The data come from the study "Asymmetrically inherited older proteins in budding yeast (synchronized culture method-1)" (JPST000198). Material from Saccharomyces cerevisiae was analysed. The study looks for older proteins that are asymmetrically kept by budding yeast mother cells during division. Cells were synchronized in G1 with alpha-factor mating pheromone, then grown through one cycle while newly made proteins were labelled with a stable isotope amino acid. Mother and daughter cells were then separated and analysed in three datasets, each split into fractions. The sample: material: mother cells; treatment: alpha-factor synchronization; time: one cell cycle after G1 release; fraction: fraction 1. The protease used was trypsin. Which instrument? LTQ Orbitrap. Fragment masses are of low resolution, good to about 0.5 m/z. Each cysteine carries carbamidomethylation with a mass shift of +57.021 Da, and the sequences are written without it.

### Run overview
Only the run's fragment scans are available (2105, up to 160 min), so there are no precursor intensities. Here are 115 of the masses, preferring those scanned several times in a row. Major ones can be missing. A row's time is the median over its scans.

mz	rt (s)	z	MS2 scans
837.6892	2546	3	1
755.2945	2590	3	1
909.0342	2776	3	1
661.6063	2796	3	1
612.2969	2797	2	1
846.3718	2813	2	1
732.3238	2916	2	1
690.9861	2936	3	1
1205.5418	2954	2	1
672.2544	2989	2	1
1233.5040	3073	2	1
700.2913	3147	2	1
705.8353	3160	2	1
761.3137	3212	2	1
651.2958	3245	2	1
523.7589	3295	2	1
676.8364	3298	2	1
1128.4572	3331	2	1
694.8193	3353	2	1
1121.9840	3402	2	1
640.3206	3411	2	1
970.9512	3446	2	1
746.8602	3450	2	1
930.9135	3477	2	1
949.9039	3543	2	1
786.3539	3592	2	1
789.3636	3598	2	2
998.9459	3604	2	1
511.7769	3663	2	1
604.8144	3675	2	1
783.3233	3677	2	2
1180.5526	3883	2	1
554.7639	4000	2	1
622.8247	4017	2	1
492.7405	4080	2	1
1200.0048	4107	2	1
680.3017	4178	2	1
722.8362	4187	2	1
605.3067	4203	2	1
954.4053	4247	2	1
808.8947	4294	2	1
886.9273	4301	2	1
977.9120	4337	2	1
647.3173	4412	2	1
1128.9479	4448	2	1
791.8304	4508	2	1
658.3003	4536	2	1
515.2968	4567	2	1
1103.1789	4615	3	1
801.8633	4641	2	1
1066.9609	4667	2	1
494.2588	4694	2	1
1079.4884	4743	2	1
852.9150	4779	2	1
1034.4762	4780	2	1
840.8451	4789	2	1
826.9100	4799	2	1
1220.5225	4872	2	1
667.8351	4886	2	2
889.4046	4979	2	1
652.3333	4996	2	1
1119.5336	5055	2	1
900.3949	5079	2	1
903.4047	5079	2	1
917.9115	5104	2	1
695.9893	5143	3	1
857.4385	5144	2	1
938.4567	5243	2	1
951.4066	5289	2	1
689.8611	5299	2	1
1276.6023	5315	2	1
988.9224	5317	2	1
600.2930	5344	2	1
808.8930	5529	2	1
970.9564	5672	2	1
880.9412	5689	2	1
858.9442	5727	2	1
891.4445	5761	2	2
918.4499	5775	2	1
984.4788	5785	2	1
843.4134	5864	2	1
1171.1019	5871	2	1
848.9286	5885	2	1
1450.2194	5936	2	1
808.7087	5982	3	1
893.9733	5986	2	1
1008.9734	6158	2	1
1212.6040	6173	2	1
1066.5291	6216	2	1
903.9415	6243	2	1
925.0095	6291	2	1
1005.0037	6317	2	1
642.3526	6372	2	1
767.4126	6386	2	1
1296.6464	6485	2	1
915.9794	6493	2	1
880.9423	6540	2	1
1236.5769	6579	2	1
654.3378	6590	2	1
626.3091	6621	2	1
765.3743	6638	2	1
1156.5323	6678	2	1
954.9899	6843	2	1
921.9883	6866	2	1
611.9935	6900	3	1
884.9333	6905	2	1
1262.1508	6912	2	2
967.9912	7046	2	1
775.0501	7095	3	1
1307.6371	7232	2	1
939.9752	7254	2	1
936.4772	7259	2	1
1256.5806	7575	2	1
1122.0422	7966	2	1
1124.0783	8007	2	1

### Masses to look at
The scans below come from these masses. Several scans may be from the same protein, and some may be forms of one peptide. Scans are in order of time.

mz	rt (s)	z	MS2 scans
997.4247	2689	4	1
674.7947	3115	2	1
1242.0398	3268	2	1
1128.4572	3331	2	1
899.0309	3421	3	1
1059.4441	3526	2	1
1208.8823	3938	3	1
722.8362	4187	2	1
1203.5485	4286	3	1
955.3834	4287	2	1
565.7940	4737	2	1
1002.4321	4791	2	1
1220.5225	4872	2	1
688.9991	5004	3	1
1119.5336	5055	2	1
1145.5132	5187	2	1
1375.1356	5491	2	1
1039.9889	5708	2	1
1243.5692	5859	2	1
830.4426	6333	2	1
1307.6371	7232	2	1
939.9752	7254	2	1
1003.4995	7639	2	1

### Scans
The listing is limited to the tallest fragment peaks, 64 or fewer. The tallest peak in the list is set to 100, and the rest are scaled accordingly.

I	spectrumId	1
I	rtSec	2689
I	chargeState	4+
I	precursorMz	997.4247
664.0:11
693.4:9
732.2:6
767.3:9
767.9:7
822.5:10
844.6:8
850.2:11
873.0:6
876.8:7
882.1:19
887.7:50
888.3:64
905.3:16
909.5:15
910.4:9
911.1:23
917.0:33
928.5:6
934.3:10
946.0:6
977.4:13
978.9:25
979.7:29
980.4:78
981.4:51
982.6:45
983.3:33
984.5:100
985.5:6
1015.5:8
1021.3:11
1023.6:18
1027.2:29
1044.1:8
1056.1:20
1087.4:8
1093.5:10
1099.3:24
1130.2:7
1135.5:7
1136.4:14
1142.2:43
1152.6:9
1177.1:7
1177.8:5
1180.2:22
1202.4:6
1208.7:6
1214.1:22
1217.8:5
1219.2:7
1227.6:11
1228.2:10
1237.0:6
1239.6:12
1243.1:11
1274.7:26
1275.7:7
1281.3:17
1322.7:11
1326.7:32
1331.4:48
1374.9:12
Putative peptide: VSTKDDEQSNEDNATANNQKDENISSENSEENTSDK
Conf.: 90%
From: Mitochondrial intermembrane space import and assembly protein 40 (MIA40, P36046)
Fragment annotation: 693.4 -> y6+ | 822.5 -> y7+ | 909.5 -> y8+ | 1023.6 -> y9+ | 1152.6 -> y10+ | 1239.6 -> y11+ | 1326.7 -> y12+ | 664.0 -> y12++ | 1177.1 -> y21++ | 1227.6 -> y22++ | 1217.8 -> b22++ | 1274.7 -> b23++ | 1331.4 -> b24++ | 1374.9 -> b25++ | 917.0 -> b25+++ | 1056.1 -> b29+++ | 1180.2 -> b32+++ | 1281.3 -> b35+++ | 1135.5 -> y10-NH3+ | 1208.7 -> b22-H2O++ | 910.4 -> y8+ 13C

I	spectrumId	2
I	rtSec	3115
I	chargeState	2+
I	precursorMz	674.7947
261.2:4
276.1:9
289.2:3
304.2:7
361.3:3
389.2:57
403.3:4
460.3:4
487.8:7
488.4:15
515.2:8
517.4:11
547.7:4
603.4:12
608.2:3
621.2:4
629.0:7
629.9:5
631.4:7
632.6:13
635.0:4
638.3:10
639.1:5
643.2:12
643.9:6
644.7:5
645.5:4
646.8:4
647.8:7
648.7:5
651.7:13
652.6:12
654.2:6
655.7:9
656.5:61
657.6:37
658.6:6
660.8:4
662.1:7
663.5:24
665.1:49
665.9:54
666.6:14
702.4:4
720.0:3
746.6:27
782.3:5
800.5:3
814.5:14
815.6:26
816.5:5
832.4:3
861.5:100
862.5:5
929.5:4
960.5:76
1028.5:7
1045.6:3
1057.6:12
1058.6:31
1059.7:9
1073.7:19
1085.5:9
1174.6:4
Putative peptide: CDIVDNDNVER
Conf.: 99%
From: Calcipressin-like protein (RCN1, P36054)
Fragment annotation: 304.2 -> y2+ | 403.3 -> y3+ | 517.4 -> y4+ | 632.6 -> y5+ | 746.6 -> y6+ | 861.5 -> y7+ | 960.5 -> y8+ | 1073.7 -> y9+ | 276.1 -> b2+ | 389.2 -> b3+ | 488.4 -> b4+ | 603.4 -> b5+ | 832.4 -> b7+ | 1045.6 -> b9+ | 1174.6 -> b10+ | 814.5 -> b7-H2O+ | 929.5 -> b8-NH3+ | 1028.5 -> b9-NH3+ | 361.3 -> a3+ | 460.3 -> a4+ | 665.9 -> precursor-H2O++ | 862.5 -> y7+ 13C

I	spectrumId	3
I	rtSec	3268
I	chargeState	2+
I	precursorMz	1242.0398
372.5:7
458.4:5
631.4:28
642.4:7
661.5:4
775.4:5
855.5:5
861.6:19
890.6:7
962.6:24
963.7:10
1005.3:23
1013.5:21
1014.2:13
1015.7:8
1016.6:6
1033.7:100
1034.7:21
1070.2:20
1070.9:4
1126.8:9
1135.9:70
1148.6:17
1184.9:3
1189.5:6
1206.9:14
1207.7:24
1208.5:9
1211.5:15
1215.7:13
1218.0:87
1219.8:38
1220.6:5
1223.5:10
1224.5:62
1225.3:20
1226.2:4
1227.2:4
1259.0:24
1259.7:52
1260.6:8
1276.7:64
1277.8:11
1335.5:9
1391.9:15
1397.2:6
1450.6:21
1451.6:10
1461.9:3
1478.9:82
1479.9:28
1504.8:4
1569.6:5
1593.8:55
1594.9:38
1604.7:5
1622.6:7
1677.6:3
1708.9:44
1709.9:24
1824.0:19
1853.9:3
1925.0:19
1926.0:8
Putative peptide: NVMITTDDDSDQDATTESGDKPK
Conf.: 99%
From: Pheromone-processing carboxypeptidase KEX1 (KEX1, P09620)
Fragment annotation: 372.5 -> y3+ | 631.4 -> y6+ | 861.6 -> y8+ | 962.6 -> y9+ | 1033.7 -> y10+ | 1148.6 -> y11+ | 1276.7 -> y12+ | 1391.9 -> y13+ | 1478.9 -> y14+ | 1593.8 -> y15+ | 1708.9 -> y16+ | 1824.0 -> y17+ | 1925.0 -> y18+ | 1013.5 -> y19++ | 1070.2 -> y20++ | 1135.9 -> y21++ | 458.4 -> b4+ | 775.4 -> b7+ | 890.6 -> b8+ | 1207.7 -> b11+ | 1335.5 -> b12+ | 1450.6 -> b13+ | 1622.6 -> b15+ | 1015.7 -> y10-H2O+ | 1259.7 -> y12-NH3+ | 1461.9 -> y14-NH3+ | 1126.8 -> y21-H2O++ | 642.4 -> b6-H2O+ | 1189.5 -> b11-H2O+ | 1504.8 -> b14-NH3+ | 1604.7 -> b15-H2O+ | 963.7 -> y9+ 13C | 1034.7 -> y10+ 13C | 1208.5 -> b11+ 13C | 1260.6 -> y12-NH3+ 13C | 1277.8 -> y12+ 13C | 1451.6 -> b13+ 13C | 1479.9 -> y14+ 13C | 1594.9 -> y15+ 13C | 1709.9 -> y16+ 13C | 1926.0 -> y18+ 13C

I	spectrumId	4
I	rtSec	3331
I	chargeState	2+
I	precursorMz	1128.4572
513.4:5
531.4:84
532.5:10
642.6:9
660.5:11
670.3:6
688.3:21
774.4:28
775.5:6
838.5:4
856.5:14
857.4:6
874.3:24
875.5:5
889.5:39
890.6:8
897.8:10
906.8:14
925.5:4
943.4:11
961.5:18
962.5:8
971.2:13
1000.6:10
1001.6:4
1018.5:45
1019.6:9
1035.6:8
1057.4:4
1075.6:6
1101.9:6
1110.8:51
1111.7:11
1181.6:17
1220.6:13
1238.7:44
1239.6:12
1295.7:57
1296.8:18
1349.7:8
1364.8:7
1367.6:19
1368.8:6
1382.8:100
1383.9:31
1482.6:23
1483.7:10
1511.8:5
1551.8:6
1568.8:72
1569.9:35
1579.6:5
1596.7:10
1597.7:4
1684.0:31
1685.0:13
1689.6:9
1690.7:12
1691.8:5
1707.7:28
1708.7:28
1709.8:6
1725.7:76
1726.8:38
Putative peptide: GEEEQDGESGGYEDNEPSISK
Conf.: 99%
From: Ino eighty subunit 2 (IES2, P40154)
Fragment annotation: 531.4 -> y5+ | 660.5 -> y6+ | 774.4 -> y7+ | 889.5 -> y8+ | 1181.6 -> y10+ | 1238.7 -> y11+ | 1295.7 -> y12+ | 1382.8 -> y13+ | 1511.8 -> y14+ | 1568.8 -> y15+ | 1684.0 -> y16+ | 906.8 -> y17++ | 971.2 -> y18++ | 1035.6 -> y19++ | 688.3 -> b6+ | 874.3 -> b8+ | 961.5 -> b9+ | 1075.6 -> b11+ | 1367.6 -> b13+ | 1482.6 -> b14+ | 1596.7 -> b15+ | 1725.7 -> b16+ | 513.4 -> y5-H2O+ | 1000.6 -> y9-H2O+ | 1364.8 -> y13-H2O+ | 1551.8 -> y15-NH3+ | 670.3 -> b6-H2O+ | 856.5 -> b8-H2O+ | 943.4 -> b9-H2O+ | 1057.4 -> b11-H2O+ | 1220.6 -> b12-H2O+ | 1349.7 -> b13-H2O+ | 1579.6 -> b15-NH3+ | 1707.7 -> b16-H2O+ | 1018.5 -> b10+ or y9+ | 532.5 -> y5+ 13C | 775.5 -> y7+ 13C | 875.5 -> b8+ 13C | 890.6 -> y8+ 13C | 962.5 -> b9+ 13C | 1239.6 -> y11+ 13C | 1296.8 -> y12+ 13C | 1368.8 -> b13+ 13C | 1383.9 -> y13+ 13C | 1483.7 -> b14+ 13C | 1569.9 -> y15+ 13C | 1597.7 -> b15+ 13C | 1685.0 -> y16+ 13C | 1726.8 -> b16+ 13C

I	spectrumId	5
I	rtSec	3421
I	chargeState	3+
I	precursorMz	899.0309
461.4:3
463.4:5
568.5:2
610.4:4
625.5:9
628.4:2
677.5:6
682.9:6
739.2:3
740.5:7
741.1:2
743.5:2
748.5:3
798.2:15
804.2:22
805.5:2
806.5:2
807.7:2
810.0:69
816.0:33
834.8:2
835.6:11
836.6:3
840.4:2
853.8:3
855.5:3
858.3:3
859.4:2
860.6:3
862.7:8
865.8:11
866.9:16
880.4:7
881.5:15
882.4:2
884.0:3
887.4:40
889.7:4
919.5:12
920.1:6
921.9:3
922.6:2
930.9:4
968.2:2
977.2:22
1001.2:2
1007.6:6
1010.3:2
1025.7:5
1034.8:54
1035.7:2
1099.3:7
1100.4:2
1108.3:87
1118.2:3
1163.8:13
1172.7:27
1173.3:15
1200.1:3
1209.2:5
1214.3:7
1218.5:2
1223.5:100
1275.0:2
Putative peptide: SYTEFDDNEDDDNKGDSASETVNK
Conf.: 99%
From: Protein ZDS1 (ZDS1, P50111)
Fragment annotation: 461.4 -> y4+ | 677.5 -> y6+ | 748.5 -> y7+ | 835.6 -> y8+ | 1007.6 -> y10+ | 625.5 -> y12++ | 682.9 -> y13++ | 740.5 -> y14++ | 798.2 -> y15++ | 862.7 -> y16++ | 919.5 -> y17++ | 977.2 -> y18++ | 1034.8 -> y19++ | 1108.3 -> y20++ | 1172.7 -> y21++ | 1223.5 -> y22++ | 816.0 -> y22+++ | 628.4 -> b5+ | 743.5 -> b6+ | 858.3 -> b7+ | 930.9 -> b16++ | 1118.2 -> b20++ | 1163.8 -> y21-H2O++ | 463.4 -> b4-H2O+ | 610.4 -> b5-H2O+ | 836.6 -> y8+ 13C

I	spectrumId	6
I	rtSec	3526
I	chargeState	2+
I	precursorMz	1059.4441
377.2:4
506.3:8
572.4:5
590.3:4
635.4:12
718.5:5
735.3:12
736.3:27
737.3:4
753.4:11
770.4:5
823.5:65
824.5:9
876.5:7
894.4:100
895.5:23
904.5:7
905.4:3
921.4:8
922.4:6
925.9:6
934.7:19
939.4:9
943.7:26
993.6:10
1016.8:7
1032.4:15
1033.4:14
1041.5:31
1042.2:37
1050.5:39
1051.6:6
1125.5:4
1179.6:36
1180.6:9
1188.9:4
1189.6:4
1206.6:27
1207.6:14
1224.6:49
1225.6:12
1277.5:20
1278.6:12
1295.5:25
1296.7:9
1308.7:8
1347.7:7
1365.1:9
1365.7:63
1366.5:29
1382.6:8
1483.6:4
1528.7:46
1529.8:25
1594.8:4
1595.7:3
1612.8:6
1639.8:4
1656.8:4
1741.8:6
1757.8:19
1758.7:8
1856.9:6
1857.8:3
Putative peptide: TMQTQYGEEGVASTEEDDK
Conf.: 99%
From: Ubiquitin carboxyl-terminal hydrolase 15 (UBP15, P50101)
Fragment annotation: 377.2 -> y3+ | 506.3 -> y4+ | 635.4 -> y5+ | 823.5 -> y7+ | 894.4 -> y8+ | 993.6 -> y9+ | 1179.6 -> y11+ | 1308.7 -> y12+ | 1365.7 -> y13+ | 1528.7 -> y14+ | 1656.8 -> y15+ | 1757.8 -> y16+ | 943.7 -> y17++ | 590.3 -> b5+ | 753.4 -> b6+ | 939.4 -> b8+ | 1125.5 -> b10+ | 1224.6 -> b11+ | 1295.5 -> b12+ | 1382.6 -> b13+ | 1483.6 -> b14+ | 1612.8 -> b15+ | 1741.8 -> b16+ | 1856.9 -> b17+ | 718.5 -> y6-H2O+ | 876.5 -> y8-H2O+ | 1032.4 -> y10-H2O+ | 1347.7 -> y13-H2O+ | 1639.8 -> y15-NH3+ | 934.7 -> y17-H2O++ | 572.4 -> b5-H2O+ | 735.3 -> b6-H2O+ | 921.4 -> b8-H2O+ | 1206.6 -> b11-H2O+ | 1277.5 -> b12-H2O+ | 1594.8 -> b15-H2O+ | 736.3 -> y6+ or b6-NH3+ | 824.5 -> y7+ 13C | 895.5 -> y8+ 13C | 1180.6 -> y11+ 13C | 1207.6 -> b11-H2O+ 13C | 1225.6 -> b11+ 13C | 1296.7 -> b12+ 13C | 1366.5 -> y13+ 13C | 1529.8 -> y14+ 13C | 1758.7 -> y16+ 13C | 1857.8 -> b17+ 13C

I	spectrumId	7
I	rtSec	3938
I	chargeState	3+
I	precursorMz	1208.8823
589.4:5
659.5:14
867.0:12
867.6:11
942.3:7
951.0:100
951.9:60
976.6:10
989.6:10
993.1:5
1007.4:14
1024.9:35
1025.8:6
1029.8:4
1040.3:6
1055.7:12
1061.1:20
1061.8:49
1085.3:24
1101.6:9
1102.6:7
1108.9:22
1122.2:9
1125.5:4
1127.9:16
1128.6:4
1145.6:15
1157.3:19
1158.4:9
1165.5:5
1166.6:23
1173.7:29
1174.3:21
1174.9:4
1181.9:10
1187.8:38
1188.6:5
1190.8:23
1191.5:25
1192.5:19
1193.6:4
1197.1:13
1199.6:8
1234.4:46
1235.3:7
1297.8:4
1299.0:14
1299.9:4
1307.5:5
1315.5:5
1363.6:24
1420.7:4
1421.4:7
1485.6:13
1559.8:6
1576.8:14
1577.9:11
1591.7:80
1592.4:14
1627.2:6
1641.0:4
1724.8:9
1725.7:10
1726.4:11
Putative peptide: EDQAPDEDEEGPPPAM[+15.9949]PARPTATTETTDATAAAVR
Conf.: 98%
From: Actin cytoskeleton-regulatory complex protein SLA1 (SLA1, P32790)
Fragment annotation: 659.5 -> y7+ | 976.6 -> y10+ | 1307.5 -> y13+ | 1576.8 -> y16+ | 867.0 -> y17++ | 951.0 -> y19++ | 1108.9 -> y22++ | 1157.3 -> y23++ | 1234.4 -> y25++ | 1299.0 -> y26++ | 1363.6 -> y27++ | 1420.7 -> y28++ | 1485.6 -> y29++ | 1591.7 -> y31++ | 1127.9 -> y33+++ | 1724.8 -> b16+ | 1641.0 -> b32++ | 1024.9 -> b19++ or y20++ | 1577.9 -> y16+ 13C

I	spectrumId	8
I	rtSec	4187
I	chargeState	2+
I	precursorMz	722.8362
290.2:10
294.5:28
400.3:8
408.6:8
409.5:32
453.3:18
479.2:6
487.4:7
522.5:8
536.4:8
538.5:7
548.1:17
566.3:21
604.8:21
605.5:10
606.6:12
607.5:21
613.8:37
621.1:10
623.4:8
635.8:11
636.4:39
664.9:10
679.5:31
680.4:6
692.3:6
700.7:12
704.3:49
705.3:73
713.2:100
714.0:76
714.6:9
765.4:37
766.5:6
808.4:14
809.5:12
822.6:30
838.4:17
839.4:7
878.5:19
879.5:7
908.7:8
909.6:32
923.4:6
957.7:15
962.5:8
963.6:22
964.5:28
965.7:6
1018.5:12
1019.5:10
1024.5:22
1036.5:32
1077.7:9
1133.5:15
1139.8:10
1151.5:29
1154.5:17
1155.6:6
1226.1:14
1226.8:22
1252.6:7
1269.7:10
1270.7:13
Putative peptide: AFSDDSGENIDLR[+6.0201]
Conf.: 99%
From: E3 ubiquitin-protein ligase TOM1 (TOM1, Q03280)
Fragment annotation: 294.5 -> y2+ | 409.5 -> y3+ | 522.5 -> y4+ | 636.4 -> y5+ | 765.4 -> y6+ | 822.6 -> y7+ | 909.6 -> y8+ | 1024.5 -> y9+ | 1139.8 -> y10+ | 1226.8 -> y11+ | 613.8 -> y11++ | 536.4 -> b5+ | 623.4 -> b6+ | 923.4 -> b9+ | 1036.5 -> b10+ | 1151.5 -> b11+ | 1018.5 -> b10-H2O+ | 1133.5 -> b11-H2O+ | 714.0 -> precursor-H2O++ | 766.5 -> y6+ 13C

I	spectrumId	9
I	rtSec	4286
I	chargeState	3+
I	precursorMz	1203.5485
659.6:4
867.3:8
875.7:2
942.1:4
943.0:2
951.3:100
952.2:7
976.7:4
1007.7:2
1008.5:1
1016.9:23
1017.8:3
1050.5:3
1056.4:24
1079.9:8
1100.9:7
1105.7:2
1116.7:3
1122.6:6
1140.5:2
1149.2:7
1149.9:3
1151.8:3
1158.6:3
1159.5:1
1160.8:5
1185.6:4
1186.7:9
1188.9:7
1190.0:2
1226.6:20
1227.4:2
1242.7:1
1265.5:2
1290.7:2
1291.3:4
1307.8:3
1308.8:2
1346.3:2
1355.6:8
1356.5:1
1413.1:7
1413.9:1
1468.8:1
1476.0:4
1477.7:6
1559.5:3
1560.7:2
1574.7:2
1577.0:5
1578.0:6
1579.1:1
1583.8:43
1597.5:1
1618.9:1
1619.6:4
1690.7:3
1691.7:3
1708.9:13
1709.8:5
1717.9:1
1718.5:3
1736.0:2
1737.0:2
Against scan 7, this peptide measures about 16.00 Da lighter. Shared peaks include that scan's y7+, y10+, y13+, y16+, y17++ and y19++. Moved by the same mass, divided by the ion's charge: scan 7's b16+ to 1708.9, y22++ to 1100.9, y23++ to 1149.2, y25++ to 1226.6, y27++ to 1355.6.
Putative peptide: EDQAPDEDEEGPPPAMPARPTATTETTDATAAAVR
Conf.: 99%
From: Actin cytoskeleton-regulatory complex protein SLA1 (SLA1, P32790)
Fragment annotation: 659.6 -> y7+ | 875.7 -> y9+ | 976.7 -> y10+ | 1105.7 -> y11+ | 1307.8 -> y13+ | 1577.0 -> y16+ | 867.3 -> y17++ | 951.3 -> y19++ | 1016.9 -> y20++ | 1100.9 -> y22++ | 1149.2 -> y23++ | 1226.6 -> y25++ | 1355.6 -> y27++ | 1413.1 -> y28++ | 1477.7 -> y29++ | 1079.9 -> y32+++ | 1158.6 -> b10+ | 1578.0 -> b15+ | 1708.9 -> b16+ | 1151.8 -> b22++ | 1476.0 -> b28++ | 1159.5 -> b10+ 13C | 1308.8 -> y13+ 13C | 1579.1 -> b15+ 13C | 1709.8 -> b16+ 13C

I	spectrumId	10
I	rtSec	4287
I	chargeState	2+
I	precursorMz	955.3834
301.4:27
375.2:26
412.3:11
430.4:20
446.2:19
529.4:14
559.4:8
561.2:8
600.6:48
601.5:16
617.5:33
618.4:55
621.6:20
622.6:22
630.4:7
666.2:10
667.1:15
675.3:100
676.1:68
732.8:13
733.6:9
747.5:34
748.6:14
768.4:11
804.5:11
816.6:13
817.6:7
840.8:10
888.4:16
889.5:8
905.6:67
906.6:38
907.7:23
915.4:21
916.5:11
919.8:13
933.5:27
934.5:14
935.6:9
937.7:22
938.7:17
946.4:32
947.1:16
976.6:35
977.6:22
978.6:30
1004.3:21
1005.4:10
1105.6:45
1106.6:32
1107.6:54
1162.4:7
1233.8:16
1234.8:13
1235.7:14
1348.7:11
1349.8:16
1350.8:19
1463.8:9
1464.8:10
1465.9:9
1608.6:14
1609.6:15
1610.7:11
Putative peptide: SDDEGNGSGDENGVDSVEK
Conf.: 90%
From: AP-1-like transcription factor YAP7 (YAP7, Q08182)
Fragment annotation: 375.2 -> y3+ | 976.6 -> y9+ | 1235.7 -> y12+ | 1463.8 -> y15+ | 675.3 -> b7+ | 559.4 -> y5-H2O+ | 618.4 -> b6+ or y12++ | 946.4 -> precursor-H2O++ | 977.6 -> y9+ 13C | 1464.8 -> y15+ 13C

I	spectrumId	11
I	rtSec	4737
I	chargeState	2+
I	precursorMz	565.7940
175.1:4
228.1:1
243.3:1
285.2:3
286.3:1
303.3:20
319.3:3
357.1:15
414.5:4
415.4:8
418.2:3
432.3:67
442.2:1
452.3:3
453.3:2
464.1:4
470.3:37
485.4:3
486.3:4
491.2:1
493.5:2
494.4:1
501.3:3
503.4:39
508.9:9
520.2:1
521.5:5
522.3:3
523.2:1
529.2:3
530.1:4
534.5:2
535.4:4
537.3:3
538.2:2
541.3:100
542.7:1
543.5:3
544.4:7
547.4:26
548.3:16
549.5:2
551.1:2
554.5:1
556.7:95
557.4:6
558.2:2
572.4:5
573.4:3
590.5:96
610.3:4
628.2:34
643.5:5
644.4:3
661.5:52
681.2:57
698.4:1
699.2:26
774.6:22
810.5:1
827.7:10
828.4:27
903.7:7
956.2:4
Putative peptide: ARELLDEER
Conf.: 99%
From: Actin cytoskeleton-regulatory complex protein SLA1 (SLA1, P32790)
Fragment annotation: 175.1 -> y1+ | 661.5 -> y5+ | 774.6 -> y6+ | 903.7 -> y7+ | 357.1 -> b3+ | 470.3 -> b4+ | 827.7 -> b7+ | 415.4 -> y3-H2O+ | 643.5 -> y5-H2O+ | 556.7 -> precursor-H2O++

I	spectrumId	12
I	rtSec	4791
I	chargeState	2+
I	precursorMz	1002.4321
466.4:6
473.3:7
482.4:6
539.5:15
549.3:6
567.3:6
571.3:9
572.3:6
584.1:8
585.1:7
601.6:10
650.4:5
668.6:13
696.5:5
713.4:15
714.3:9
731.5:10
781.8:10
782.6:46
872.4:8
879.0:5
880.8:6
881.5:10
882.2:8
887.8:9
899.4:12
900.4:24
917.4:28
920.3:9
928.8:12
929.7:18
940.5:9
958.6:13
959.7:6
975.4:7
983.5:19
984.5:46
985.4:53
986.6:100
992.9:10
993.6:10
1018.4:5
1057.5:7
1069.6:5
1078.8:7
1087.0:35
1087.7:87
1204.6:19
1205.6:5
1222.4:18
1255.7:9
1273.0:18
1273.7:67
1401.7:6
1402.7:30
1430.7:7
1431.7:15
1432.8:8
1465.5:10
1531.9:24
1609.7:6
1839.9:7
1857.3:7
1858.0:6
Putative peptide: GGDNEEEWTGFNEGSLEK[+6.0201]
Conf.: 99%
From: 27S pre-rRNA (guanosine(2922)-2'-O)-methyltransferase (SPB1, P25582)
Fragment annotation: 482.4 -> y4+ | 539.5 -> y5+ | 668.6 -> y6+ | 782.6 -> y7+ | 929.7 -> y8+ | 986.6 -> y9+ | 1087.7 -> y10+ | 1273.7 -> y11+ | 1402.7 -> y12+ | 1531.9 -> y13+ | 473.3 -> b5+ | 731.5 -> b7+ | 917.4 -> b8+ | 1018.4 -> b9+ | 1222.4 -> b11+ | 1465.5 -> b13+ | 1609.7 -> b15+ | 650.4 -> y6-H2O+ | 1069.6 -> y10-H2O+ | 1255.7 -> y11-H2O+ | 879.0 -> y15-H2O++ | 584.1 -> b6-H2O+ | 713.4 -> b7-H2O+ | 899.4 -> b8-H2O+ | 900.4 -> b8-NH3+ | 1057.5 -> b10-H2O+ | 1204.6 -> b11-H2O+

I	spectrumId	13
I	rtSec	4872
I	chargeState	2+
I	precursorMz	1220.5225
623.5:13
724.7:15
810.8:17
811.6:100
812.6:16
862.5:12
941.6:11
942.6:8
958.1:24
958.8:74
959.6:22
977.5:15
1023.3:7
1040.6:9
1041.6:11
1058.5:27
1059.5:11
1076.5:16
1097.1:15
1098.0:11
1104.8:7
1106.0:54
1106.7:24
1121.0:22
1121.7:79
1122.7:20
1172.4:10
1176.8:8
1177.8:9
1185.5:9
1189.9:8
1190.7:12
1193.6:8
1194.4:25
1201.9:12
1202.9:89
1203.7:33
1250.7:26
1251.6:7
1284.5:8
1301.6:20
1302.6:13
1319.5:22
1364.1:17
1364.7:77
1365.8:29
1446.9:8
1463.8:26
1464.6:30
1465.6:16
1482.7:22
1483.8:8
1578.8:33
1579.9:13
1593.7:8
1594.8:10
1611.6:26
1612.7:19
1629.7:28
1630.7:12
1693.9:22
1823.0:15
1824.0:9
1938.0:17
Putative peptide: TQTGDDEDDVNEYFSTNNLEK[+6.0201]
Conf.: 99%
From: ATP-dependent RNA helicase DBP10 (DBP10, Q12389)
Fragment annotation: 623.5 -> y5+ | 811.6 -> y7+ | 958.8 -> y8+ | 1121.7 -> y9+ | 1250.7 -> y10+ | 1364.7 -> y11+ | 1463.8 -> y12+ | 1578.8 -> y13+ | 1693.9 -> y14+ | 1823.0 -> y15+ | 1938.0 -> y16+ | 1106.0 -> y19++ | 862.5 -> b8+ | 977.5 -> b9+ | 1076.5 -> b10+ | 1190.7 -> b11+ | 1319.5 -> b12+ | 1482.7 -> b13+ | 1629.7 -> b14+ | 941.6 -> y8-NH3+ | 1104.8 -> y9-NH3+ | 1058.5 -> b10-H2O+ | 1172.4 -> b11-H2O+ | 1301.6 -> b12-H2O+ | 1464.6 -> b13-H2O+ | 1611.6 -> b14-H2O+ | 812.6 -> y7+ 13C | 959.6 -> y8+ 13C | 1122.7 -> y9+ 13C | 1251.6 -> y10+ 13C | 1365.8 -> y11+ 13C | 1483.8 -> b13+ 13C | 1579.9 -> y13+ 13C | 1630.7 -> b14+ 13C | 1824.0 -> y15+ 13C

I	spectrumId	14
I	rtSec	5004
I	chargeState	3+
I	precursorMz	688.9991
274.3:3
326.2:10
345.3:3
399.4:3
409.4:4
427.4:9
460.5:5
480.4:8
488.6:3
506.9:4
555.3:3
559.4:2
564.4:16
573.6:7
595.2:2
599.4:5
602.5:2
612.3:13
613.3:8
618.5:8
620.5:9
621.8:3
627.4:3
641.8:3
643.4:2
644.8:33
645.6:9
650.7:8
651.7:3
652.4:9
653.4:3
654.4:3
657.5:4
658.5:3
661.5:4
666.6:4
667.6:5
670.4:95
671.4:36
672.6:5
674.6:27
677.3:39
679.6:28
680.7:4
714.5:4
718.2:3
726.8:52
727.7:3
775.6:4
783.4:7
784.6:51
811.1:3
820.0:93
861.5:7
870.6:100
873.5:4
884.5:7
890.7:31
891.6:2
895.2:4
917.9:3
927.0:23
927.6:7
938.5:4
Putative peptide: DPLTADLPDDKTYMDNIK
Conf.: 99%
From: Phenylalanine--tRNA ligase alpha subunit (FRS2, P15625)
Fragment annotation: 620.5 -> y5+ | 783.4 -> y6+ | 884.5 -> y7+ | 564.4 -> y9++ | 670.4 -> y11++ | 726.8 -> y12++ | 784.6 -> y13++ | 820.0 -> y14++ | 870.6 -> y15++ | 927.0 -> y16++ | 650.7 -> y17+++ | 326.2 -> b3+ | 427.4 -> b4+ | 938.5 -> b9+ | 602.5 -> y5-H2O+ | 480.4 -> b5-H2O+

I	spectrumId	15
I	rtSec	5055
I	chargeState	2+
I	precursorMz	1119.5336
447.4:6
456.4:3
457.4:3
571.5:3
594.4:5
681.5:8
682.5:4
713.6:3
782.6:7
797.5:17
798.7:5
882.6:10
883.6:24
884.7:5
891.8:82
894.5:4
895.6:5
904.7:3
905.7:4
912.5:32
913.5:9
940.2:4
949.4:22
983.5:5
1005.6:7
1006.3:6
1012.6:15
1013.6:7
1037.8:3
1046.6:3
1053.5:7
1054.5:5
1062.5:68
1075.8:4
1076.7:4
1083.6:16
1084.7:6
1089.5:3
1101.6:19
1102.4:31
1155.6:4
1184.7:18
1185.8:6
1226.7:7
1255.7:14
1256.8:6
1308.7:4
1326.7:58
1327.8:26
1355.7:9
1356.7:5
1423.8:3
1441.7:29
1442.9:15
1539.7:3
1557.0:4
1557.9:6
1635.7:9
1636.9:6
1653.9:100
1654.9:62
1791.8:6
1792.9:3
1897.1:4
Putative peptide: DLIDKPDDAATAETTSFGWGK
Conf.: 99%
From: Processing of GAS1 and ALP protein 2 (PGA2, P53903)
Fragment annotation: 447.4 -> y4+ | 594.4 -> y5+ | 681.5 -> y6+ | 782.6 -> y7+ | 883.6 -> y8+ | 1012.6 -> y9+ | 1083.6 -> y10+ | 1184.7 -> y11+ | 1255.7 -> y12+ | 1326.7 -> y13+ | 1441.7 -> y14+ | 1653.9 -> y16+ | 891.8 -> y17++ | 949.4 -> y18++ | 1005.6 -> y19++ | 1062.5 -> y20++ | 457.4 -> b4+ | 797.5 -> b7+ | 912.5 -> b8+ | 983.5 -> b9+ | 1054.5 -> b10+ | 1155.6 -> b11+ | 1226.7 -> b12+ | 1355.7 -> b13+ | 1557.9 -> b15+ | 1791.8 -> b17+ | 1046.6 -> b20++ | 1308.7 -> y13-H2O+ | 1423.8 -> y14-H2O+ | 1635.7 -> y16-H2O+ | 882.6 -> y17-H2O++ | 894.5 -> b8-H2O+ | 895.6 -> b8-NH3+ | 798.7 -> b7+ 13C | 913.5 -> b8+ 13C | 1013.6 -> y9+ 13C | 1084.7 -> y10+ 13C | 1185.8 -> y11+ 13C | 1256.8 -> y12+ 13C | 1327.8 -> y13+ 13C | 1356.7 -> b13+ 13C | 1654.9 -> y16+ 13C | 1792.9 -> b17+ 13C

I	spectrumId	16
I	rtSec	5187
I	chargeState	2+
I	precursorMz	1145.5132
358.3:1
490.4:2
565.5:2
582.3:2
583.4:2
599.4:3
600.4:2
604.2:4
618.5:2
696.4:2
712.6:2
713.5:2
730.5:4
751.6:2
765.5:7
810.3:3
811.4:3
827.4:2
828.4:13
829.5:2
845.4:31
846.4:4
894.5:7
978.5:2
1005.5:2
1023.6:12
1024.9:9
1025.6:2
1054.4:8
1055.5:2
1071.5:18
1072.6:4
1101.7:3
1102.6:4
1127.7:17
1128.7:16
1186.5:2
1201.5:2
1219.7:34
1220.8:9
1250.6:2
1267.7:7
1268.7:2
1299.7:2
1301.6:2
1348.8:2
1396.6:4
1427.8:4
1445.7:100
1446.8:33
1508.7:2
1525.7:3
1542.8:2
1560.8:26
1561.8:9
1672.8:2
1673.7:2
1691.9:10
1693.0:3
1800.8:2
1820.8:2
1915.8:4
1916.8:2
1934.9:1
Putative peptide: LQNNEMDPEPVEEFQDDIK
Conf.: 99%
From: General negative regulator of transcription subunit 5 (NOT5, Q12514)
Fragment annotation: 490.4 -> y4+ | 765.5 -> y6+ | 894.5 -> y7+ | 1023.6 -> y8+ | 1219.7 -> y10+ | 1445.7 -> y12+ | 1560.8 -> y13+ | 1691.9 -> y14+ | 1024.9 -> y17++ | 599.4 -> b5+ | 730.5 -> b6+ | 845.4 -> b7+ | 1071.5 -> b9+ | 1267.7 -> b11+ | 1396.6 -> b12+ | 1525.7 -> b13+ | 1672.8 -> b14+ | 1800.8 -> b15+ | 1915.8 -> b16+ | 358.3 -> y3-NH3+ | 1005.5 -> y8-H2O+ | 1427.8 -> y12-H2O+ | 1542.8 -> y13-H2O+ | 582.3 -> b5-NH3+ | 827.4 -> b7-H2O+ | 828.4 -> b7-NH3+ | 1054.4 -> b9-NH3+ | 1250.6 -> b11-NH3+ | 1508.7 -> b13-NH3+ | 829.5 -> b7-NH3+ 13C | 846.4 -> b7+ 13C | 1055.5 -> b9-NH3+ 13C | 1072.6 -> b9+ 13C | 1220.8 -> y10+ 13C | 1268.7 -> b11+ 13C | 1446.8 -> y12+ 13C | 1561.8 -> y13+ 13C | 1673.7 -> b14+ 13C | 1693.0 -> y14+ 13C

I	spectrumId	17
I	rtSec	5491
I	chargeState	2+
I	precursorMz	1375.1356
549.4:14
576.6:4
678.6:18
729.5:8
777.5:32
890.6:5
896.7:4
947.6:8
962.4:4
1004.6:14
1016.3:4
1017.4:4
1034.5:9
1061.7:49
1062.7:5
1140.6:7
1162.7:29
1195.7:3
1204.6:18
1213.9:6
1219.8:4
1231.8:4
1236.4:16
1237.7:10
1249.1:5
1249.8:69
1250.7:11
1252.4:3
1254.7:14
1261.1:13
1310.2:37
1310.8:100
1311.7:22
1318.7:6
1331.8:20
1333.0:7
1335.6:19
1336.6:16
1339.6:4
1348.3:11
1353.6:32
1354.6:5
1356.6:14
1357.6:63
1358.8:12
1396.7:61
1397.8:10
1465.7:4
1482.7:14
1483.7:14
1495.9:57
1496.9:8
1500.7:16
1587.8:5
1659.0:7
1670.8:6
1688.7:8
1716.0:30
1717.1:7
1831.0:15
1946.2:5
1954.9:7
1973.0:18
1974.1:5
Putative peptide: EVIQNYGDDGYVFSTGGGIVESAESR
Conf.: 99%
From: Pentafunctional AROM polypeptide (ARO1, P08566)
Fragment annotation: 549.4 -> y5+ | 678.6 -> y6+ | 777.5 -> y7+ | 890.6 -> y8+ | 947.6 -> y9+ | 1004.6 -> y10+ | 1061.7 -> y11+ | 1162.7 -> y12+ | 1249.8 -> y13+ | 1396.7 -> y14+ | 1495.9 -> y15+ | 1659.0 -> y16+ | 1716.0 -> y17+ | 1831.0 -> y18+ | 1140.6 -> y22++ | 1204.6 -> y23++ | 1261.1 -> y24++ | 1310.8 -> y25++ | 1034.5 -> b9+ | 1254.7 -> b11+ | 1353.6 -> b12+ | 1500.7 -> b13+ | 1587.8 -> b14+ | 1688.7 -> b15+ | 1973.0 -> b19+ | 1231.8 -> y13-H2O+ | 1195.7 -> y23-H2O++ | 729.5 -> b6-H2O+ | 1335.6 -> b12-H2O+ | 1482.7 -> b13-H2O+ | 1483.7 -> b13-NH3+ | 1670.8 -> b15-H2O+ | 1954.9 -> b19-H2O+ | 1062.7 -> y11+ 13C | 1250.7 -> y13+ 13C | 1354.6 -> b12+ 13C | 1397.8 -> y14+ 13C | 1496.9 -> y15+ 13C | 1717.1 -> y17+ 13C | 1974.1 -> b19+ 13C

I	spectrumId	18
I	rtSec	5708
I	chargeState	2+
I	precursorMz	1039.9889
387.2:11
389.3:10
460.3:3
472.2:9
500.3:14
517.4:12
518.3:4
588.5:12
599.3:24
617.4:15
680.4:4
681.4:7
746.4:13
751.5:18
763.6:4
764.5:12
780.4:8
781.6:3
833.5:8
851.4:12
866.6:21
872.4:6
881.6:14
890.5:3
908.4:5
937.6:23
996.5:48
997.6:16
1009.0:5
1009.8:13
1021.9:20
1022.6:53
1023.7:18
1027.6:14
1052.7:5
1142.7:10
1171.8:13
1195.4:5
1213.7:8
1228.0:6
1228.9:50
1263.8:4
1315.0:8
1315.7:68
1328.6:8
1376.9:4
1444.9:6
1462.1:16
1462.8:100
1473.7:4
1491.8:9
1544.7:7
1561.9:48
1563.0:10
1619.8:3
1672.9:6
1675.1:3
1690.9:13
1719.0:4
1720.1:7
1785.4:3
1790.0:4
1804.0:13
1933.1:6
Putative peptide: ECDIVFSGLDADYAGAIEK[+6.0201]
Conf.: 99%
From: Aspartate-semialdehyde dehydrogenase (HOM2, P13663)
Fragment annotation: 872.4 -> y8+ | 472.2 -> y9++ | 1171.8 -> y11+ | 1228.9 -> y12+ | 1315.7 -> y13+ | 1462.8 -> y14+ | 1561.9 -> y15+ | 1675.1 -> y16+ | 1790.0 -> y17+ | 617.4 -> b5+ | 764.5 -> b6+ | 851.4 -> b7+ | 908.4 -> b8+ | 1444.9 -> y14-H2O+ | 1933.1 -> y18-NH3+ | 387.2 -> b3-H2O+ | 500.3 -> b4-H2O+ | 599.3 -> b5-H2O+ | 746.4 -> b6-H2O+ | 833.5 -> b7-H2O+ | 890.5 -> b8-H2O+ | 1563.0 -> y15+ 13C

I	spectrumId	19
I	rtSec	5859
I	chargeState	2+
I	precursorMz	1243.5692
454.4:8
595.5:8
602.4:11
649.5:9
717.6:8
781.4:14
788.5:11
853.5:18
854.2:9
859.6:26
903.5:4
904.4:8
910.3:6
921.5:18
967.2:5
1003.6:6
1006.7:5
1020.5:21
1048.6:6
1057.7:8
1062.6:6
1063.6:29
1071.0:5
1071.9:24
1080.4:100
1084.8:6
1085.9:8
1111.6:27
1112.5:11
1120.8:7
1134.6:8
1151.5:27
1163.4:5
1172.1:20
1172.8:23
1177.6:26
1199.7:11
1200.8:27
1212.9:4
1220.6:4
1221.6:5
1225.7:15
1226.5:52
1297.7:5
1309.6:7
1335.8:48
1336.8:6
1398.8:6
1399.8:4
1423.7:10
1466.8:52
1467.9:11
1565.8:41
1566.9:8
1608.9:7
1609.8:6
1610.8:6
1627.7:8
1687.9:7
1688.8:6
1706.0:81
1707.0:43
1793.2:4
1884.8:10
Putative peptide: VFDCGDNIVMSANGFAADGDALVK
Conf.: 99%
From: Proteasome subunit beta type-6 (PRE7, P23724)
Fragment annotation: 602.4 -> y6+ | 717.6 -> y7+ | 788.5 -> y8+ | 859.6 -> y9+ | 1006.7 -> y10+ | 1063.6 -> y11+ | 1177.6 -> y12+ | 1335.8 -> y14+ | 1466.8 -> y15+ | 1565.8 -> y16+ | 1120.8 -> y22++ | 921.5 -> b8+ | 1020.5 -> b9+ | 1151.5 -> b10+ | 1309.6 -> b12+ | 1423.7 -> b13+ | 1627.7 -> b15+ | 1884.8 -> b18+ | 1111.6 -> y22-H2O++ | 903.5 -> b8-H2O+ | 904.4 -> b8-NH3+ | 1003.6 -> b9-NH3+ | 1134.6 -> b10-NH3+ | 1220.6 -> b11-H2O+ | 1221.6 -> b11-NH3+ | 1336.8 -> y14+ 13C | 1467.9 -> y15+ 13C | 1566.9 -> y16+ 13C

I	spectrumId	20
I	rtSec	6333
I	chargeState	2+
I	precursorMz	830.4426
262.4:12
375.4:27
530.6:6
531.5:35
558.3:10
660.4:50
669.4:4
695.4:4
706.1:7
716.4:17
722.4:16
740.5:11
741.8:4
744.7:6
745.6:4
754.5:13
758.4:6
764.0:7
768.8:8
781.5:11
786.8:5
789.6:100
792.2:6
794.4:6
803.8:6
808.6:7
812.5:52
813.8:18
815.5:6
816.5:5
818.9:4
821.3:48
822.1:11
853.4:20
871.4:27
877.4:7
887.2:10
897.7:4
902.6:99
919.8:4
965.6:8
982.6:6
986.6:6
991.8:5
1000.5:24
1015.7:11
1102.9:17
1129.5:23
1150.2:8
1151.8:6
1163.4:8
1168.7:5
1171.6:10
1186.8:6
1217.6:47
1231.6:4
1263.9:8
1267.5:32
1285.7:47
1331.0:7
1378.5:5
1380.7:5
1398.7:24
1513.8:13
Putative peptide: EVTLDSLLEEGVLDK
Conf.: 99%
From: ATP-dependent RNA helicase MSS116, mitochondrial (MSS116, P15424)
Fragment annotation: 262.4 -> y2+ | 375.4 -> y3+ | 531.5 -> y5+ | 660.4 -> y6+ | 789.6 -> y7+ | 902.6 -> y8+ | 1015.7 -> y9+ | 1102.9 -> y10+ | 1217.6 -> y11+ | 716.4 -> y13++ | 558.3 -> b5+ | 758.4 -> b7+ | 871.4 -> b8+ | 1000.5 -> b9+ | 1129.5 -> b10+ | 1186.8 -> b11+ | 1285.7 -> b12+ | 1398.7 -> b13+ | 1513.8 -> b14+ | 740.5 -> b7-H2O+ | 853.4 -> b8-H2O+ | 982.6 -> b9-H2O+ | 1168.7 -> b11-H2O+ | 1380.7 -> b13-H2O+ | 821.3 -> precursor-H2O++

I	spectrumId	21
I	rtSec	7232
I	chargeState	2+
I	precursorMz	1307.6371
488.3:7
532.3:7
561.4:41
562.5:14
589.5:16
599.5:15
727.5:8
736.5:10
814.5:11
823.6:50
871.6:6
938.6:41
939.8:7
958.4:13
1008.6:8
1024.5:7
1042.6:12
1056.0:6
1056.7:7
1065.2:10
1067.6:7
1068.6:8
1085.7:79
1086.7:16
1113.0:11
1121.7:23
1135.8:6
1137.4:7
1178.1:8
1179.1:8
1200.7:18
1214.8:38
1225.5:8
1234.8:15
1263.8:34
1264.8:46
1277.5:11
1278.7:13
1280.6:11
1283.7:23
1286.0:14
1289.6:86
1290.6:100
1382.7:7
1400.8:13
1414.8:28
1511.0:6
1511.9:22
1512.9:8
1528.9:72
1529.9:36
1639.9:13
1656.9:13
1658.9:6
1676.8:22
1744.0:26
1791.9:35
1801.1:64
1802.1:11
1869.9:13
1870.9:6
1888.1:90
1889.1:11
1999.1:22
Putative peptide: AWDLLQSGSQNISEFDSFTDILK
Conf.: 99%
From: 26S proteasome regulatory subunit RPN12 (RPN12, P32496)
Fragment annotation: 488.3 -> y4+ | 589.5 -> y5+ | 736.5 -> y6+ | 823.6 -> y7+ | 938.6 -> y8+ | 1085.7 -> y9+ | 1214.8 -> y10+ | 1414.8 -> y12+ | 1528.9 -> y13+ | 1656.9 -> y14+ | 1744.0 -> y15+ | 1801.1 -> y16+ | 1888.1 -> y17+ | 1008.6 -> y18++ | 1065.2 -> y19++ | 1121.7 -> y20++ | 1179.1 -> y21++ | 599.5 -> b5+ | 727.5 -> b6+ | 814.5 -> b7+ | 871.6 -> b8+ | 1086.7 -> b10+ | 1200.7 -> b11+ | 1400.8 -> b13+ | 1676.8 -> b15+ | 1791.9 -> b16+ | 1067.6 -> y9-H2O+ | 1283.7 -> y11-H2O+ | 1511.0 -> y13-H2O+ | 1639.9 -> y14-NH3+ | 1999.1 -> y18-NH3+ | 1382.7 -> b13-H2O+ | 1658.9 -> b15-H2O+ | 1511.9 -> b14-H2O+ or y13-NH3+ | 939.8 -> y8+ 13C | 1802.1 -> y16+ 13C | 1889.1 -> y17+ 13C

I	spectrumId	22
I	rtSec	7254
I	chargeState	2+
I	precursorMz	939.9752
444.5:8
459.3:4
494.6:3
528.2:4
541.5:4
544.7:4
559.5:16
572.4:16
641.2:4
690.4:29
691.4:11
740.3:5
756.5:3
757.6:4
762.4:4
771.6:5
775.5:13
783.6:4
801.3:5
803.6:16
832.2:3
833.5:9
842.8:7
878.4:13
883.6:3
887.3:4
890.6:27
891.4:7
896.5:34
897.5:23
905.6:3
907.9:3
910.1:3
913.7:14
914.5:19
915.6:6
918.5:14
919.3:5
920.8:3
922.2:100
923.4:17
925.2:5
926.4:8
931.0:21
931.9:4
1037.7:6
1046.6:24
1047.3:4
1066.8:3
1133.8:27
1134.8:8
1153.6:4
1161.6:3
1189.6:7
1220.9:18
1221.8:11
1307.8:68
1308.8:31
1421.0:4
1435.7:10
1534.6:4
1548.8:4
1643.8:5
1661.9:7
Putative peptide: LDDDISSSVGSIMDLLAK
Conf.: 99%
From: TATA-binding protein-associated factor MOT1 (MOT1, P32333)
Fragment annotation: 444.5 -> y4+ | 559.5 -> y5+ | 690.4 -> y6+ | 803.6 -> y7+ | 890.6 -> y8+ | 1046.6 -> y10+ | 1133.8 -> y11+ | 1220.9 -> y12+ | 1307.8 -> y13+ | 1421.0 -> y14+ | 883.6 -> y17++ | 459.3 -> b4+ | 572.4 -> b5+ | 833.5 -> b8+ | 1189.6 -> b12+ | 1435.7 -> b14+ | 1548.8 -> b15+ | 1661.9 -> b16+ | 541.5 -> y5-H2O+ | 914.5 -> b9-H2O+ | 931.0 -> precursor-H2O++ | 691.4 -> y6+ 13C | 891.4 -> y8+ 13C | 915.6 -> b9-H2O+ 13C | 1134.8 -> y11+ 13C | 1221.8 -> y12+ 13C | 1308.8 -> y13+ 13C

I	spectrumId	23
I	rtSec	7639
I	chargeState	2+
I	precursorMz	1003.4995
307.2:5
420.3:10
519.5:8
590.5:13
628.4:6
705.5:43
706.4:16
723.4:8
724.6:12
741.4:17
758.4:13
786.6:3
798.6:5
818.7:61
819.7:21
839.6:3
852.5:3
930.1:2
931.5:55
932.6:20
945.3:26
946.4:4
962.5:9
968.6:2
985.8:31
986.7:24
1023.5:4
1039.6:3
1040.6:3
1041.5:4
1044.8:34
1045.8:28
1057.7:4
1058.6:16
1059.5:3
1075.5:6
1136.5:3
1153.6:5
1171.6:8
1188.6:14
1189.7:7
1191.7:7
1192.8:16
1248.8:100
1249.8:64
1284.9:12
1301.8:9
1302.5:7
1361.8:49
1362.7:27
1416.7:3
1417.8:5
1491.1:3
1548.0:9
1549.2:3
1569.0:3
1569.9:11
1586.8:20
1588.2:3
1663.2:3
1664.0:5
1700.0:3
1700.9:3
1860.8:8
Putative peptide: NNDDGELGFLILDAVLCK
Conf.: 99%
From: Replication factor A protein 3 (RFA3, P26755)
Fragment annotation: 307.2 -> y2+ | 420.3 -> y3+ | 519.5 -> y4+ | 590.5 -> y5+ | 705.5 -> y6+ | 818.7 -> y7+ | 931.5 -> y8+ | 1044.8 -> y9+ | 1191.7 -> y10+ | 1248.8 -> y11+ | 1361.8 -> y12+ | 1548.0 -> y14+ | 758.4 -> b7+ | 962.5 -> b9+ | 1075.5 -> b10+ | 1188.6 -> b11+ | 1301.8 -> b12+ | 1416.7 -> b13+ | 1586.8 -> b15+ | 1700.0 -> b16+ | 628.4 -> b6-NH3+ | 741.4 -> b7-NH3+ | 798.6 -> b8-NH3+ | 945.3 -> b9-NH3+ | 1057.7 -> b10-H2O+ | 1058.6 -> b10-NH3+ | 1171.6 -> b11-NH3+ | 1569.0 -> b15-H2O+ | 1569.9 -> b15-NH3+ | 706.4 -> y6+ 13C | 819.7 -> y7+ 13C | 932.6 -> y8+ 13C | 946.4 -> b9-NH3+ 13C | 1045.8 -> y9+ 13C | 1059.5 -> b10-NH3+ 13C | 1189.7 -> b11+ 13C | 1249.8 -> y11+ 13C | 1362.7 -> y12+ 13C | 1549.2 -> y14+ 13C | 1700.9 -> b16+ 13C

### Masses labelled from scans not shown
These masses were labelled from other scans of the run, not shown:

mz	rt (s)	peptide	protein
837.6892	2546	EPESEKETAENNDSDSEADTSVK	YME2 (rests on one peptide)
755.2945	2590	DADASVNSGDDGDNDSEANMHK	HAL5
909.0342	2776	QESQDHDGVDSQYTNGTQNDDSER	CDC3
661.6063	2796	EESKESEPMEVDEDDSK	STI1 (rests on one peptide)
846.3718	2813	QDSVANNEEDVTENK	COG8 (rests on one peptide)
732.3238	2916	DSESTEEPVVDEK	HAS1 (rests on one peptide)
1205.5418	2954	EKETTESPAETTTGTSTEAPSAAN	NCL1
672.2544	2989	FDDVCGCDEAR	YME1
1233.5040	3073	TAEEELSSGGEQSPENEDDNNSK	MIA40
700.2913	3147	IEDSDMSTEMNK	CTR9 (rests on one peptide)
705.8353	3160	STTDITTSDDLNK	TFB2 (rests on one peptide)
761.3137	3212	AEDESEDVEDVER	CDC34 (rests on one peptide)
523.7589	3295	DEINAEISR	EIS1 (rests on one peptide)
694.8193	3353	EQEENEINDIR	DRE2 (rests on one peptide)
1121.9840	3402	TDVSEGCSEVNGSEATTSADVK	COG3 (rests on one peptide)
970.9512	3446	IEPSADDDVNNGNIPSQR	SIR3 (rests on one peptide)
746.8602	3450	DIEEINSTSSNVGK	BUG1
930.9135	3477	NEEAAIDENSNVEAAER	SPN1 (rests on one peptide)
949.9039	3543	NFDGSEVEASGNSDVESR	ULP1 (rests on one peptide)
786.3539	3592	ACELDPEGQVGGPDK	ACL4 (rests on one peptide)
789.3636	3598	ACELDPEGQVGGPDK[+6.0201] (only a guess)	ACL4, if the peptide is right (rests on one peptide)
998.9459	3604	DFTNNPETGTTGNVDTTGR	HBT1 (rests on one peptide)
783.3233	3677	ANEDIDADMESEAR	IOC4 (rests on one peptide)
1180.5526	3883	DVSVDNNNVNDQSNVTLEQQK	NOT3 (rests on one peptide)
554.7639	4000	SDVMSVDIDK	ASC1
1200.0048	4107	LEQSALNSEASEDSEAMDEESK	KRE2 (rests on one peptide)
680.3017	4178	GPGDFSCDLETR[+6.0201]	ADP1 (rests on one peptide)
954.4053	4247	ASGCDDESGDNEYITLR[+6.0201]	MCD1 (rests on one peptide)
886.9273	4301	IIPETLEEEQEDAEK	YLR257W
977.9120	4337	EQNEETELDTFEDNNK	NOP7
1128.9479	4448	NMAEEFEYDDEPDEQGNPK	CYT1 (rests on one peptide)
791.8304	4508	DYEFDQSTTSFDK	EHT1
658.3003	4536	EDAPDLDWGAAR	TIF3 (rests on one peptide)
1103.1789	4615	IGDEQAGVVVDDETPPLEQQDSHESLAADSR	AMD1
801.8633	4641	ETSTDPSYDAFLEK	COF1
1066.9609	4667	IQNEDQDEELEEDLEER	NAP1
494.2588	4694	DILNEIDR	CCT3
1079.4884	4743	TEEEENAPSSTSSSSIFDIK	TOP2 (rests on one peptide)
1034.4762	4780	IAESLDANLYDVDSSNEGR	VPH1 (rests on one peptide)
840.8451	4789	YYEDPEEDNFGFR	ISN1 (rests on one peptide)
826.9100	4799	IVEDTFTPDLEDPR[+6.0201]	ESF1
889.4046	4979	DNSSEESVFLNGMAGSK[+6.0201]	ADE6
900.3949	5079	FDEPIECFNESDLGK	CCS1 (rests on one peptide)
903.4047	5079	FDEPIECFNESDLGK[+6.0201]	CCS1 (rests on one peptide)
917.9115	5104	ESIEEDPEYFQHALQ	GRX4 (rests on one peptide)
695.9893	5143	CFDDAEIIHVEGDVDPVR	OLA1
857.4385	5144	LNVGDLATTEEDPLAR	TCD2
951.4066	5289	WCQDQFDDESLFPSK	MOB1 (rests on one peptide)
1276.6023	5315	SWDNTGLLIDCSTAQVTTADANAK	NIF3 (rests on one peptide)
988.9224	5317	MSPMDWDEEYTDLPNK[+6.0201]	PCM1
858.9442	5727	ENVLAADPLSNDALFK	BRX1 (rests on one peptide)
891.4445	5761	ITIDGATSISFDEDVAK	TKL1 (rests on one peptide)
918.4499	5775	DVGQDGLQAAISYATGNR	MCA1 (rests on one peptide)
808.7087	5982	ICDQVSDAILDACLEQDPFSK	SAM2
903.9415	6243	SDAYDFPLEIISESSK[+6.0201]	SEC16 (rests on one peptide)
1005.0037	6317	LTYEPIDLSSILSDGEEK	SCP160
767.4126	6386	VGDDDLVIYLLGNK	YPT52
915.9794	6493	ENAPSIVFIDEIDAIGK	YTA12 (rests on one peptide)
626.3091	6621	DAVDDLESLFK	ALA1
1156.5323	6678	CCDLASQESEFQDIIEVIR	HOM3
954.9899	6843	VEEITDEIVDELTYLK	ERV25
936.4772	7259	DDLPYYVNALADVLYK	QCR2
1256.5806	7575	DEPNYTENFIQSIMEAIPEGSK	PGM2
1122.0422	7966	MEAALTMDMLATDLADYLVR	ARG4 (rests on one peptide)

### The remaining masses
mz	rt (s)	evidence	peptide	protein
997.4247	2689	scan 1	VSTKDDEQSNEDNATANNQKDENISSENSEENTSDK	MIA40
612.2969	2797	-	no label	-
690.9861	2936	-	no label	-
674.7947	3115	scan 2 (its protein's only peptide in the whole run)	CDIVDNDNVER	RCN1 (rests on one peptide)
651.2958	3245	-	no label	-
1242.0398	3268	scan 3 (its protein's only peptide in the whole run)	NVMITTDDDSDQDATTESGDKPK	KEX1 (rests on one peptide)
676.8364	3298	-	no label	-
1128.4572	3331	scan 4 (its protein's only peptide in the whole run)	GEEEQDGESGGYEDNEPSISK	IES2 (rests on one peptide)
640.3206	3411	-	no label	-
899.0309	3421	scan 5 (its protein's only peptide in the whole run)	SYTEFDDNEDDDNKGDSASETVNK	ZDS1 (rests on one peptide)
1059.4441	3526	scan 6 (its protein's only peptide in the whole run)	TMQTQYGEEGVASTEEDDK	UBP15 (rests on one peptide)
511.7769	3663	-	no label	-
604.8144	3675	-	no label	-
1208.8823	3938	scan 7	EDQAPDEDEEGPPPAM[+15.9949]PARPTATTETTDATAAAVR	SLA1
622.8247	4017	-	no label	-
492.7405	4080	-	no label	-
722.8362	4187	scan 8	AFSDDSGENIDLR[+6.0201]	TOM1
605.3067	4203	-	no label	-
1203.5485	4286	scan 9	EDQAPDEDEEGPPPAMPARPTATTETTDATAAAVR	SLA1
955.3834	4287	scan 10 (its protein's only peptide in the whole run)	SDDEGNGSGDENGVDSVEK	YAP7 (rests on one peptide)
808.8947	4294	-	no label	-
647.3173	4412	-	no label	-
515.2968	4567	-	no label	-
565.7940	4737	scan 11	ARELLDEER	SLA1
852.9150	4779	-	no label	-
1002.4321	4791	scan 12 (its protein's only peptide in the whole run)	GGDNEEEWTGFNEGSLEK[+6.0201]	SPB1 (rests on one peptide)
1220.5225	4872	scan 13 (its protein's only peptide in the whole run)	TQTGDDEDDVNEYFSTNNLEK[+6.0201]	DBP10 (rests on one peptide)
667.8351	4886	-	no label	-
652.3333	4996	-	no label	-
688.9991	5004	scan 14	DPLTADLPDDKTYMDNIK	FRS2
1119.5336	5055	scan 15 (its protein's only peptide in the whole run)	DLIDKPDDAATAETTSFGWGK	PGA2 (rests on one peptide)
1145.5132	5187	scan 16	LQNNEMDPEPVEEFQDDIK	NOT5
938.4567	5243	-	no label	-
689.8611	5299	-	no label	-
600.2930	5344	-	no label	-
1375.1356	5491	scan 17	EVIQNYGDDGYVFSTGGGIVESAESR	ARO1
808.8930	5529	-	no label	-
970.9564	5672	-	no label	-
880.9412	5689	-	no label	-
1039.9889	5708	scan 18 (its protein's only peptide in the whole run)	ECDIVFSGLDADYAGAIEK[+6.0201]	HOM2 (rests on one peptide)
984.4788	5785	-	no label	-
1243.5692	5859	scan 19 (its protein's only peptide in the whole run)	VFDCGDNIVMSANGFAADGDALVK	PRE7 (rests on one peptide)
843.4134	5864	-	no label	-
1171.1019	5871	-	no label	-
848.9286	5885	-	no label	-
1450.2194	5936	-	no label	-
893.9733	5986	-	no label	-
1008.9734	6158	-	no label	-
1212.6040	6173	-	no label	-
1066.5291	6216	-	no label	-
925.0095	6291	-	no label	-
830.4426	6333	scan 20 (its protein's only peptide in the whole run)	EVTLDSLLEEGVLDK	MSS116 (rests on one peptide)
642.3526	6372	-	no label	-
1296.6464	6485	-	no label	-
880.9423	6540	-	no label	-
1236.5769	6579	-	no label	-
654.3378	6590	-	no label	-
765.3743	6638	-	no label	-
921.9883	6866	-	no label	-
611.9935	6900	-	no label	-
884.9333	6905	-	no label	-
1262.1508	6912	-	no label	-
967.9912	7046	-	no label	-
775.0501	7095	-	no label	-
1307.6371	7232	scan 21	AWDLLQSGSQNISEFDSFTDILK	RPN12
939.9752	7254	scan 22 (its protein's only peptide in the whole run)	LDDDISSSVGSIMDLLAK	MOT1 (rests on one peptide)
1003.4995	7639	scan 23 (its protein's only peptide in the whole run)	NNDDGELGFLILDAVLCK	RFA3 (rests on one peptide)
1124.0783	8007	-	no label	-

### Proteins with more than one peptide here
- Scans 7, 9 and 11: 2 peptides of Actin cytoskeleton-regulatory complex protein SLA1 (SLA1, P32790). These scans cover residues 182-216 and 604-612 of its 1244 residues.